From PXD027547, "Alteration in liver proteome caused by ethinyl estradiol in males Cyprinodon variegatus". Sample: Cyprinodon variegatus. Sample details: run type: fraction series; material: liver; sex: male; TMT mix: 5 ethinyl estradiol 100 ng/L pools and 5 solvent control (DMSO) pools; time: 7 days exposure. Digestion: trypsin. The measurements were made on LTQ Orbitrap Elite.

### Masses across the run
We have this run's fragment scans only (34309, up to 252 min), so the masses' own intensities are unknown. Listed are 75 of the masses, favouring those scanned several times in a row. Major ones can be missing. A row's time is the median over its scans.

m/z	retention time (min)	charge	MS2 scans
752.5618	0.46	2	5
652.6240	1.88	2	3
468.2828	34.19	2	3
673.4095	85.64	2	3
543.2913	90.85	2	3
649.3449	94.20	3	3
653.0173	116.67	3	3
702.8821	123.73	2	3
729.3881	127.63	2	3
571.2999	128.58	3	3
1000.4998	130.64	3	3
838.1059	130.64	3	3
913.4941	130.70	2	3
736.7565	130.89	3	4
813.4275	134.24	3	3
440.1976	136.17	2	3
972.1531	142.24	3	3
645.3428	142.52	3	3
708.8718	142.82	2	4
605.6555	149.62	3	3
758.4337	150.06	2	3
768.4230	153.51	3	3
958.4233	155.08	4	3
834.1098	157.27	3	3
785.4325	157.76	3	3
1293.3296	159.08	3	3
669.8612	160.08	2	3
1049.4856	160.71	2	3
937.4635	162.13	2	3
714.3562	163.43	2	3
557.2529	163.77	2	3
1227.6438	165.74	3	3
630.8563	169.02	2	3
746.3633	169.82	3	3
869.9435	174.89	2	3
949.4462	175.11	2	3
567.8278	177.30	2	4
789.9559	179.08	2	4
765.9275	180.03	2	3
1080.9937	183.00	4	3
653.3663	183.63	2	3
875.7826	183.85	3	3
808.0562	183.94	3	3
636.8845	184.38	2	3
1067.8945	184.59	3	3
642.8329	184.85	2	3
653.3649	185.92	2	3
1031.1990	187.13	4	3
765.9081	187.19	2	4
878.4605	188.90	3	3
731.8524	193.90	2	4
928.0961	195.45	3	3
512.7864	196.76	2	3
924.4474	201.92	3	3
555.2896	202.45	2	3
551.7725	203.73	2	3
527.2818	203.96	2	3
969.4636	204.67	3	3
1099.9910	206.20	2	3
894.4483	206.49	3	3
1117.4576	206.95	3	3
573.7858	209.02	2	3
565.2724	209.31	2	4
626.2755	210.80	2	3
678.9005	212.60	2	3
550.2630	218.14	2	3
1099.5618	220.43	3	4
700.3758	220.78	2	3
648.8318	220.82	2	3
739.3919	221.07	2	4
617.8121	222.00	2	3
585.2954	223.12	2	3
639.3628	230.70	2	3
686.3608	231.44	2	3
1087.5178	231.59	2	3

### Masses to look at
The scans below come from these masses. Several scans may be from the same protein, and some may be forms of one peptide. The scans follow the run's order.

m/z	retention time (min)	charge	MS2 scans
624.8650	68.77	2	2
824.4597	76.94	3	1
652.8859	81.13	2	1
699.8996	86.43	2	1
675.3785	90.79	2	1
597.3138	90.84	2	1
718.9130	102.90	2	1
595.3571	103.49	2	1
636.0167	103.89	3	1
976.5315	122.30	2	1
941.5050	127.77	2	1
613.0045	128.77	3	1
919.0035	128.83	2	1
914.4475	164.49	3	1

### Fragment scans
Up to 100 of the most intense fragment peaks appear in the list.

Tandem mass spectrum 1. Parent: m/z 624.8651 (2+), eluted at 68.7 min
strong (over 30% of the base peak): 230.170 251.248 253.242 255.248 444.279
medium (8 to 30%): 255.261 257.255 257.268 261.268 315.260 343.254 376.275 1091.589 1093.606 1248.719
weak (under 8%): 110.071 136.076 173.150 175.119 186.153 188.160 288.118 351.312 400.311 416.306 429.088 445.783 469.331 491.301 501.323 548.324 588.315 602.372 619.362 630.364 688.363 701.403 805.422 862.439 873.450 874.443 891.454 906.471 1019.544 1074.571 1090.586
Ion assignments:
376.28: y1 +K[TMT6plex]
491.30: y2 +D
548.32: y3 +G
619.36: y4 +A
805.42: y6 +GE
906.47: y7 +T
343.25: b1 +[TMT6plex]-L
501.32: b3 +TG
630.36: b4 +E
701.40: b5 +A
873.45: b7 +GD
315.26: a1
416.31: a2
602.37: a4
1248.72: p
230.17: tag ion
Peptide: [TMT6plex]-LTGEAGDK[TMT6plex]
Posterior probability: 90%
Source protein: Oxysterol-binding protein (A0A3Q2E998)

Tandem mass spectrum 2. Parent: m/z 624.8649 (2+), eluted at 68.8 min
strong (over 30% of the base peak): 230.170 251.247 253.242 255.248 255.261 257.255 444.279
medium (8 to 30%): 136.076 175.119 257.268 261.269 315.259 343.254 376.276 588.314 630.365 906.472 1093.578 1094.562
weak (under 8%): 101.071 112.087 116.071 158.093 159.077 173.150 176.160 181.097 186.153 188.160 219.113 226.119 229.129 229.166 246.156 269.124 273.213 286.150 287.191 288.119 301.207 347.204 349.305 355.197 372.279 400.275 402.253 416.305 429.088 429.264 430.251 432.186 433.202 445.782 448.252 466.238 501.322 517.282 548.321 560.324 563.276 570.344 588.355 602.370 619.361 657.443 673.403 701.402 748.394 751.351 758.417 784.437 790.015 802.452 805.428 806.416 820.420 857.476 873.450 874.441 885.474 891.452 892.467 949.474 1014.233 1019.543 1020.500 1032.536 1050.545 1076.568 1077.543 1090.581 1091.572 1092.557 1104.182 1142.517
Same precursor as scan 1 and at about the same time. Shared peaks include that scan's b4, b5, b7, y1, y3, y4, y6 and y7.
Ion assignments:
376.28: y1 +K[TMT6plex]
548.32: y3 +GD
619.36: y4 +A
805.43: y6 +GE
906.47: y7 +T
343.25: b1 +[TMT6plex]-L
501.32: b3 +TG
630.37: b4 +E
701.40: b5 +A
758.42: b6 +G
873.45: b7 +D
315.26: a1
416.31: a2
602.37: a4
673.40: a5
230.17: tag ion
Peptide: [TMT6plex]-LTGEAGDK[TMT6plex]
Posterior probability: 90%
Source protein: Oxysterol-binding protein (A0A3Q2E998)

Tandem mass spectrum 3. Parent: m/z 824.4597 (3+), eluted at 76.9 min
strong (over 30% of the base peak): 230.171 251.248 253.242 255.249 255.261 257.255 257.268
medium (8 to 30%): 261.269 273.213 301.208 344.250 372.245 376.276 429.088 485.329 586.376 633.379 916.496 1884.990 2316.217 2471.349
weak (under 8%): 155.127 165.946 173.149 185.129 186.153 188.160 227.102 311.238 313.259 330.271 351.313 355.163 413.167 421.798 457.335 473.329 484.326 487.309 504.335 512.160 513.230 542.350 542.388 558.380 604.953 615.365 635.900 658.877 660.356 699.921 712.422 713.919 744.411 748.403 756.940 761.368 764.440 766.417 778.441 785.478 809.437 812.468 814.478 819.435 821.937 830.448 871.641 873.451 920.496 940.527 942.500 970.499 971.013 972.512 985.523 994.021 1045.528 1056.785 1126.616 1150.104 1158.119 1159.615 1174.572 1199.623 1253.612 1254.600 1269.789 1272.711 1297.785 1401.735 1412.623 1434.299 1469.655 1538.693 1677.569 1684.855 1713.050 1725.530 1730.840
Ion assignments:
376.28: y1 +K[TMT6plex]
504.34: y2 +Q
633.38: y3 +E
748.40: y4 +D
819.44: y5 +A
916.50: y6 +P
1045.53: y7 +E
1174.57: y8 +E
766.42: y9++ +K[TMT6plex]
830.45: y10++ +Q
994.02: y13++ +TPE
301.21: b1 +[TMT6plex]-A
372.25: b2 +A
485.33: b3 +L
586.38: b4 +T
812.47: b6 +PE
940.53: b7 +Q
1297.79: b8 +K[TMT6plex]
713.92: b9++ +E
778.44: b10++ +E
487.31: y2-NH3
615.37: y3-H2O
821.94: y10-NH3++
273.21: a1
344.25: a2
457.34: a3
558.38: a4
1269.79: a8
2471.35: p
355.16: internal PEQ
413.17: internal EPAD
712.42: internal PEQK[TMT6plex]
744.41: internal EQK[TMT6plex]E
970.50: internal PEQK[TMT6plex]EE
230.17: tag ion
Peptide: [TMT6plex]-AALTPEQK[TMT6plex]EEPADEQK[TMT6plex]
Posterior probability: 99%
Source protein: Thioredoxin domain-containing protein 5 (A0A3Q2FDT6)

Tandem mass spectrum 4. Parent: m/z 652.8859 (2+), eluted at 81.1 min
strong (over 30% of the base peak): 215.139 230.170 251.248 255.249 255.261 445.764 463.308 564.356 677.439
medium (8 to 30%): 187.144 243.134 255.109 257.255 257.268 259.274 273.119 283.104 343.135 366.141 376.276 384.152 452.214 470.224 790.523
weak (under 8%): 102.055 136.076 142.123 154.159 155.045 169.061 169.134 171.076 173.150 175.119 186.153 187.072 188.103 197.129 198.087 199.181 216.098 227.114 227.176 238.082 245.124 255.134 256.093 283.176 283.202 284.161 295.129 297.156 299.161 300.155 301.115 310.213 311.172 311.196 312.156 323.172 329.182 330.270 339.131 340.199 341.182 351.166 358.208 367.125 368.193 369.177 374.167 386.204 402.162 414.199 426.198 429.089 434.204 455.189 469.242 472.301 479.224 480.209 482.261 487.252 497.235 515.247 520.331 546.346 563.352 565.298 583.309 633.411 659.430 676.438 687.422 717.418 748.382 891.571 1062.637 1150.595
Ion assignments:
376.28: y1 +K[TMT6plex]
463.31: y2 +S
564.36: y3 +T
677.44: y4 +I
790.52: y5 +L
891.57: y6 +T
1062.64: y8 +GN
243.13: b2 +IE
300.16: b3 +G
414.20: b4 +N
515.25: b5 +T
546.35: y3-H2O
659.43: y4-H2O
497.24: b5-H2O
215.14: a2
386.20: a4
487.25: a5
255.11: internal GNT-H2O
273.12: internal GNT
283.10: internal EGN-H2O
301.12: internal EGN
311.17: internal NTL-H2O
329.18: internal NTL
402.16: internal EGNT
102.06: imm E
230.17: tag ion
Peptide: IEGNTLITSK[TMT6plex]
Posterior probability: 99%
Source protein: Saxitoxin and tetrodotoxin-binding protein 2-like (A0A3Q2C8W8)

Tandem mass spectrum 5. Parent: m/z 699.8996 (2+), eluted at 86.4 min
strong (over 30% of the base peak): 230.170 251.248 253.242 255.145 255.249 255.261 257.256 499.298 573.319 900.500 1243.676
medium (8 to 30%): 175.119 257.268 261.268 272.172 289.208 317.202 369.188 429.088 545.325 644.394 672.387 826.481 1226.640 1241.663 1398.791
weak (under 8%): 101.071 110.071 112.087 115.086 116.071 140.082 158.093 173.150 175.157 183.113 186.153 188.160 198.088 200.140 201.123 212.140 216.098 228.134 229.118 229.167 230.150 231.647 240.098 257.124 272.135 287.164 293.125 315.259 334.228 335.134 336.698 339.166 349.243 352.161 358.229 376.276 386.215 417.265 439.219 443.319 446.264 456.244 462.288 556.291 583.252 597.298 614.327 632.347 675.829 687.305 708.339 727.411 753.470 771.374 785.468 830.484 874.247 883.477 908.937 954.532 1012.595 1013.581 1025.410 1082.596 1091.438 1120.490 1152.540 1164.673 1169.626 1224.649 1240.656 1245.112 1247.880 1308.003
Ion assignments:
175.12: y1 +R
272.17: y2 +P
386.22: y3 +N
499.30: y4 +I
614.33: y5 +D
727.41: y6 +L
826.48: y7 +V
954.53: y8 +Q
1082.60: y9 +Q
317.20: b1 +[TMT6plex]-S
573.32: b3 +QQ
672.39: b4 +V
785.47: b5 +L
900.50: b6 +D
1013.58: b7 +I
158.09: y1-NH3
255.15: y2-NH3
369.19: y3-NH3
597.30: y5-NH3
556.29: b3-NH3
883.48: b6-NH3
289.21: a1
417.27: a2
545.33: a3
644.39: a4
1398.79: p
456.24: internal QVLD
101.07: imm Q
112.09: imm R-NH3
230.17: tag ion
Peptide: [TMT6plex]-SQQVLDINPR
Posterior probability: 99%
Source protein: Glutathione S-transferase rho (A0A3Q2E7S7)

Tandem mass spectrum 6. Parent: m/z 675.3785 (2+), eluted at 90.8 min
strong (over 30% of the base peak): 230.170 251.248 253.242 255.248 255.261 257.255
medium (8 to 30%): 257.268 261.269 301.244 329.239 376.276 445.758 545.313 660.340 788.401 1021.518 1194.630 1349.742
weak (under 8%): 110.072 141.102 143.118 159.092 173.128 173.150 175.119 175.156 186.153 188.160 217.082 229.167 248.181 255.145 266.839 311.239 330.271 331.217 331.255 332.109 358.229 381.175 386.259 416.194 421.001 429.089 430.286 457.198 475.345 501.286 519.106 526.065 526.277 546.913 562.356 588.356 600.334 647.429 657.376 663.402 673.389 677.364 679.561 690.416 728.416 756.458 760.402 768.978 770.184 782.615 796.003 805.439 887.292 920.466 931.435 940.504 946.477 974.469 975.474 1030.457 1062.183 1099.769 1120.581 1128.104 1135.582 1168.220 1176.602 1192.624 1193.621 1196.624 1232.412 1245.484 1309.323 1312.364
Ion assignments:
376.28: y1 +K[TMT6plex]
562.36: y2 +W
690.42: y3 +Q
805.44: y4 +D
920.47: y5 +D
1021.52: y6 +T
329.24: b1 +[TMT6plex]-V
430.29: b2 +T
545.31: b3 +D
660.34: b4 +D
788.40: b5 +Q
974.47: b6 +W
673.39: y3-NH3
301.24: a1
760.40: a5
946.48: a6
1349.74: p
159.09: imm W
230.17: tag ion
Peptide: [TMT6plex]-VTDDQWK[TMT6plex]
Posterior probability: 99%
Source protein: 2,4-dienoyl-CoA reductase [(3E)-enoyl-CoA-producing], mitochondrial (A0A3Q2GQQ0)

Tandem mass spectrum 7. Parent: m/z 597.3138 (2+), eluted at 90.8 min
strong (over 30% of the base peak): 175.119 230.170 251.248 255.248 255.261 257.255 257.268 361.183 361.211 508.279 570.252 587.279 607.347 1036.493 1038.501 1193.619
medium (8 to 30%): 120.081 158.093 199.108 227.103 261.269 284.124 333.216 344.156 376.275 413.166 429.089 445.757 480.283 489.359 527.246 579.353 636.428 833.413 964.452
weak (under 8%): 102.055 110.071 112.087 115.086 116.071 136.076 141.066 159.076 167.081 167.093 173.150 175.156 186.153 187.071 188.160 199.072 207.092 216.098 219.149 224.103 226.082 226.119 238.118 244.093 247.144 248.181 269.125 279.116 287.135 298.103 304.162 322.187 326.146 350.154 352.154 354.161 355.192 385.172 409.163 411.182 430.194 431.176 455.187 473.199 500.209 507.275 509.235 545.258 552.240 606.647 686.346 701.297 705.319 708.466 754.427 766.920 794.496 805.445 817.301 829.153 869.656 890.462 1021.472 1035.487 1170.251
Ion assignments:
175.12: y1 +R
304.16: y2 +E
361.18: y3 +G
587.28: y5 +PE
686.35: y6 +V
833.41: y7 +F
361.21: b1 +[TMT6plex]-M
508.28: b2 +F
607.35: b3 +V
890.46: b6 +PEG
158.09: y1-NH3
287.14: y2-NH3
344.16: y3-NH3
473.20: y4-NH3
570.25: y5-NH3
333.22: a1
480.28: a2
579.35: a3
1193.62: p
284.12: internal PEG
413.17: internal PEGE
102.06: imm E
112.09: imm R-NH3
120.08: imm F
230.17: tag ion
Peptide: [TMT6plex]-MFVPEGER
Posterior probability: 99%
Source protein: Glutathione S-transferase rho (A0A3Q2E7S7)

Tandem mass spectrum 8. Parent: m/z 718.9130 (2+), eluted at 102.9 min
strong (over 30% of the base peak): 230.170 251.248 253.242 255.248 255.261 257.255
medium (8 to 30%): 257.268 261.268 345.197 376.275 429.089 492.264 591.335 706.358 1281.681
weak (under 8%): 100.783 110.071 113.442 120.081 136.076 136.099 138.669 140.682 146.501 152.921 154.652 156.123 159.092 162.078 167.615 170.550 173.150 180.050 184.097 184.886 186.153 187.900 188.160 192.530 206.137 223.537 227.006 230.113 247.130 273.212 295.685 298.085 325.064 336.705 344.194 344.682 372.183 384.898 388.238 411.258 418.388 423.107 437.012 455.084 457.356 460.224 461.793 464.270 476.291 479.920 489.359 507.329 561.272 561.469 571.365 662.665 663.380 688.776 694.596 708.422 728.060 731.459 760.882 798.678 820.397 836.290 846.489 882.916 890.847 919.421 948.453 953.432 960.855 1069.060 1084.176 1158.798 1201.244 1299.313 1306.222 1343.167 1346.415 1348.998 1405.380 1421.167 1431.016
Ion assignments:
376.28: y1 +K[TMT6plex]
489.36: y2 +L
731.46: y4 +NQ
846.49: y5 +D
345.20: b1 +[TMT6plex]-D
492.26: b2 +F
591.34: b3 +V
706.36: b4 +D
820.40: b5 +N
948.45: b6 +Q
464.27: a2
120.08: imm F
230.17: tag ion
Peptide: [TMT6plex]-DFVDNQLK[TMT6plex]
Posterior probability: 99%
Source protein: Thioredoxin domain-containing protein 5 (A0A3Q2FDT6)

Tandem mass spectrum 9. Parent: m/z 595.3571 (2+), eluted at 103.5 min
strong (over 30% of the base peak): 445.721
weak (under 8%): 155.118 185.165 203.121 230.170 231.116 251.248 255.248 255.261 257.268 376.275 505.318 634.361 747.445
Ion assignments:
376.28: y1 +K[TMT6plex]
505.32: y2 +E
634.36: y3 +E
747.45: y4 +L
231.12: b2 +VM
203.12: a2
230.17: tag ion
Peptide: VMIVLEEK[TMT6plex]
Posterior probability: 90%
Source protein: Glutathione S-transferase rho (A0A3Q2E7S7)

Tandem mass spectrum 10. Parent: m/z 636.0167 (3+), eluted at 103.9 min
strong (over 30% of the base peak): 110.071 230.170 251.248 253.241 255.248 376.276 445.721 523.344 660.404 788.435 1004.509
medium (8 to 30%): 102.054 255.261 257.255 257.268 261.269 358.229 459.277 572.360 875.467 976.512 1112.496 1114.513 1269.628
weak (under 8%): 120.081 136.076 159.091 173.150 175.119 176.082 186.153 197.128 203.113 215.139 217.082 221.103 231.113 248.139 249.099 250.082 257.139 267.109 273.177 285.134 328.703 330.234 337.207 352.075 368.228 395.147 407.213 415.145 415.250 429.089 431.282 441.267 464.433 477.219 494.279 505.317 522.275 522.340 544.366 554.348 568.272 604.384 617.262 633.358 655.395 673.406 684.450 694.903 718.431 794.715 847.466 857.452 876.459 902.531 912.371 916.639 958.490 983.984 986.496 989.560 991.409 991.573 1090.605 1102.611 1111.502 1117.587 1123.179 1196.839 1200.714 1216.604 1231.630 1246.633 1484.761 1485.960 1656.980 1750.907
Ion assignments:
376.28: y1 +K[TMT6plex]
523.34: y2 +F
660.40: y3 +H
902.53: y5 +LE
358.23: b1 +[TMT6plex]-Q
459.28: b2 +T
572.36: b3 +L
673.41: b4 +T
788.44: b5 +D
875.47: b6 +S
1004.51: b7 +E
1117.59: b8 +L
1246.63: b9 +E
1216.60: y8-NH3
441.27: b2-H2O
554.35: b3-H2O
655.40: b4-H2O
857.45: b6-H2O
986.50: b7-H2O
330.23: a1
431.28: a2
544.37: a3
976.51: a7
102.05: imm E
110.07: imm H
120.08: imm F
230.17: tag ion
Peptide: [TMT6plex]-QTLTDSELEHFK[TMT6plex]
Posterior probability: 99%
Source protein: Saxitoxin and tetrodotoxin-binding protein 2-like (A0A3Q2C8W8)

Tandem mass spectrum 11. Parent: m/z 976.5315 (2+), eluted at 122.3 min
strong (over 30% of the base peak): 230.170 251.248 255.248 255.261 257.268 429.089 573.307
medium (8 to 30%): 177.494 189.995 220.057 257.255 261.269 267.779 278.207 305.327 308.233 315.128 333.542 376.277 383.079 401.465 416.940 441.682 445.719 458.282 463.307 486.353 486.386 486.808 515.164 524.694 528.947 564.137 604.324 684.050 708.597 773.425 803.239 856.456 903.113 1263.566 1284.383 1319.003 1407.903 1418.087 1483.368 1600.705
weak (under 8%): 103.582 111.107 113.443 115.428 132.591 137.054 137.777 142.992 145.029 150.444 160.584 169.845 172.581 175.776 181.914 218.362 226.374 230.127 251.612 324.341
Ion assignments:
376.28: y1 +K[TMT6plex]
463.31: y2 +S
458.28: b2 +[TMT6plex]-VE
573.31: b3 +D
773.43: b5 +LS
1263.57: b9
856.46: b6-H2O
230.17: tag ion
Peptide: [TMT6plex]-VEDLSTC[Carbamidomethyl]NDLISK[TMT6plex]
Posterior probability: 70%
Source protein: Oxysterol-binding protein (A0A3Q2E998), if the peptide is right

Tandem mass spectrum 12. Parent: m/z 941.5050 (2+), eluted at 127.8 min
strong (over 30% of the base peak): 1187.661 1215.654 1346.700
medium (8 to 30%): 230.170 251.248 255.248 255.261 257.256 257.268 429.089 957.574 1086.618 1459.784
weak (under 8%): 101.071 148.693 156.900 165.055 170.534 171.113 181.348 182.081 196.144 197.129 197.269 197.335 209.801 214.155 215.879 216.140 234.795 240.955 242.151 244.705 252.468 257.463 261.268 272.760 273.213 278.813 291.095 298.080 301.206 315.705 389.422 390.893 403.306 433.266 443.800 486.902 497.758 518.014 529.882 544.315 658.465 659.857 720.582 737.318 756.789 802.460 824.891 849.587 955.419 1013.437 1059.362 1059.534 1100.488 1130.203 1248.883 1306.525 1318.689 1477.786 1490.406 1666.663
Ion assignments: no ion series assigned
Peptide: no confident match

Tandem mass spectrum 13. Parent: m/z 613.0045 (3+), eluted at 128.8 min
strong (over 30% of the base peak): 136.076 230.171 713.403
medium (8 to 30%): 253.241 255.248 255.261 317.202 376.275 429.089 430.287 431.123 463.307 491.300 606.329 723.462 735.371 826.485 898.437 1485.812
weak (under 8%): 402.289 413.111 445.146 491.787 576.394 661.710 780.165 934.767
Ion assignments:
376.28: y1 +K[TMT6plex]
491.30: y2 +D
606.33: y3 +D
735.37: y4 +E
898.44: y5 +Y
317.20: b1 +[TMT6plex]-S
430.29: b2 +I
713.40: b5 +PAD
826.49: b6 +I
402.29: a2
136.08: imm Y
230.17: tag ion
Peptide: [TMT6plex]-SIPADIIYEDDK[TMT6plex]
Posterior probability: 99%
Source protein: Histidine triad nucleotide binding protein 2 (A0A3Q2D3Z7)

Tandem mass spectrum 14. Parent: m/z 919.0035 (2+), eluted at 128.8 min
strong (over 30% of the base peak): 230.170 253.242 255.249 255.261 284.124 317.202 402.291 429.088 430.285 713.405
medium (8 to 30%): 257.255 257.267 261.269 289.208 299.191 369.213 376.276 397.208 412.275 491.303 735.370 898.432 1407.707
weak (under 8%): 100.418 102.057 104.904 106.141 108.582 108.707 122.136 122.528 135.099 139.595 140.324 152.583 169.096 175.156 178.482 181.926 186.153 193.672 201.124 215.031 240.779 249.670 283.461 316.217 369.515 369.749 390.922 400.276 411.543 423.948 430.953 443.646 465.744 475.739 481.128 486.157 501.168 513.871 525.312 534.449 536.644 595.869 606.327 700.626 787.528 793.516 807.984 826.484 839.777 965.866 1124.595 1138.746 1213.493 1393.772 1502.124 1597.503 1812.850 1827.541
Same neutral mass as scan 13, in a different charge state and at about the same time. Recurring here: that scan's b2, b5, b6, y1, y2, y3, y4 and y5.
Ion assignments:
376.28: y1 +K[TMT6plex]
491.30: y2 +D
606.33: y3 +D
735.37: y4 +E
898.43: y5 +Y
1124.60: y7 +II
1407.71: y10 +PAD
317.20: b1 +[TMT6plex]-S
430.29: b2 +I
713.41: b5 +PAD
826.48: b6 +I
412.28: b2-H2O
289.21: a1
402.29: a2
284.12: internal PAD
397.21: internal IPAD
230.17: tag ion
Peptide: [TMT6plex]-SIPADIIYEDDK[TMT6plex]
Posterior probability: 99%
Source protein: Histidine triad nucleotide binding protein 2 (A0A3Q2D3Z7)

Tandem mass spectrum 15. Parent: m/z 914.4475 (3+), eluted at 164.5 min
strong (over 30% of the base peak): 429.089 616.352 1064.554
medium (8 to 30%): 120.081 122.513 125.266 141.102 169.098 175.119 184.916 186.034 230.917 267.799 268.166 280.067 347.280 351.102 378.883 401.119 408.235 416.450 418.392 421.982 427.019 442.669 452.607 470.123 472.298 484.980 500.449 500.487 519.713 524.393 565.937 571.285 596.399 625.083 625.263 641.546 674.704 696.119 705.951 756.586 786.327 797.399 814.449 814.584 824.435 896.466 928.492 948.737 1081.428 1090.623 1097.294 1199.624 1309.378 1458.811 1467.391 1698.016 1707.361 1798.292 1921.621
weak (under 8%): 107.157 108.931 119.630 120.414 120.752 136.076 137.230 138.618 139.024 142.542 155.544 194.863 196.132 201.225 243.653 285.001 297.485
Ion assignments:
175.12: y1 +R
797.40: y7
896.47: y8 +V
1064.55: y10 +PA
472.30: b2 +[TMT6plex]-LE
616.35: b4 +SG
814.45: b6 +PT
928.49: b7 +N
268.17: internal PAV
120.08: imm F
136.08: imm Y
Peptide: [TMT6plex]-LESGPTNVGDEFSDPAVMSYLGAR
Posterior probability: 90%
Source protein: GTP cyclohydrolase 1 feedback regulatory protein (A0A3Q2GIM1)

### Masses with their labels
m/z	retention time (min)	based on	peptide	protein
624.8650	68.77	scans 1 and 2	[TMT6plex]-LTGEAGDK[TMT6plex]	Oxysterol-binding protein (A0A3Q2E998)
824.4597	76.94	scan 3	[TMT6plex]-AALTPEQK[TMT6plex]EEPADEQK[TMT6plex]	Thioredoxin domain-containing protein 5 (A0A3Q2FDT6)
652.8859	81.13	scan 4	IEGNTLITSK[TMT6plex]	Saxitoxin and tetrodotoxin-binding protein 2-like (A0A3Q2C8W8)
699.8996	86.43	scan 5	[TMT6plex]-SQQVLDINPR	Glutathione S-transferase rho (A0A3Q2E7S7)
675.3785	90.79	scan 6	[TMT6plex]-VTDDQWK[TMT6plex]	2,4-dienoyl-CoA reductase [(3E)-enoyl-CoA-producing], mitochondrial (A0A3Q2GQQ0)
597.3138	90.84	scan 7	[TMT6plex]-MFVPEGER	Glutathione S-transferase rho (A0A3Q2E7S7)
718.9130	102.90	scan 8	[TMT6plex]-DFVDNQLK[TMT6plex]	Thioredoxin domain-containing protein 5 (A0A3Q2FDT6)
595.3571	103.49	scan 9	VMIVLEEK[TMT6plex]	Glutathione S-transferase rho (A0A3Q2E7S7)
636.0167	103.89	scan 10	[TMT6plex]-QTLTDSELEHFK[TMT6plex]	Saxitoxin and tetrodotoxin-binding protein 2-like (A0A3Q2C8W8)
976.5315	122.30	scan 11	[TMT6plex]-VEDLSTC[Carbamidomethyl]NDLISK[TMT6plex] (uncertain)	Oxysterol-binding protein (A0A3Q2E998), if the peptide is right
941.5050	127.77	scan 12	unknown	-
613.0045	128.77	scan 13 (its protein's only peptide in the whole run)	[TMT6plex]-SIPADIIYEDDK[TMT6plex]	Histidine triad nucleotide binding protein 2 (A0A3Q2D3Z7) (rests on one peptide)
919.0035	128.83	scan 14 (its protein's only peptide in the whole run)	[TMT6plex]-SIPADIIYEDDK[TMT6plex]	Histidine triad nucleotide binding protein 2 (A0A3Q2D3Z7) (rests on one peptide)
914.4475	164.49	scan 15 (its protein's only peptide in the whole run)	[TMT6plex]-LESGPTNVGDEFSDPAVMSYLGAR	GTP cyclohydrolase 1 feedback regulatory protein (A0A3Q2GIM1) (rests on one peptide)

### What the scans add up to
- Scans 3 and 8: 2 peptides of Thioredoxin domain-containing protein 5 (A0A3Q2FDT6). These scans cover residues 263-286 of its 411 residues.
- Scans 4 and 10: 2 peptides of Saxitoxin and tetrodotoxin-binding protein 2-like (A0A3Q2C8W8). These scans cover residues 101-110 and 168-179 of its 214 residues.
- Scans 5, 7 and 9: 3 peptides of Glutathione S-transferase rho (A0A3Q2E7S7). These scans cover residues 19-26, 45-54 and 121-128 of its 225 residues.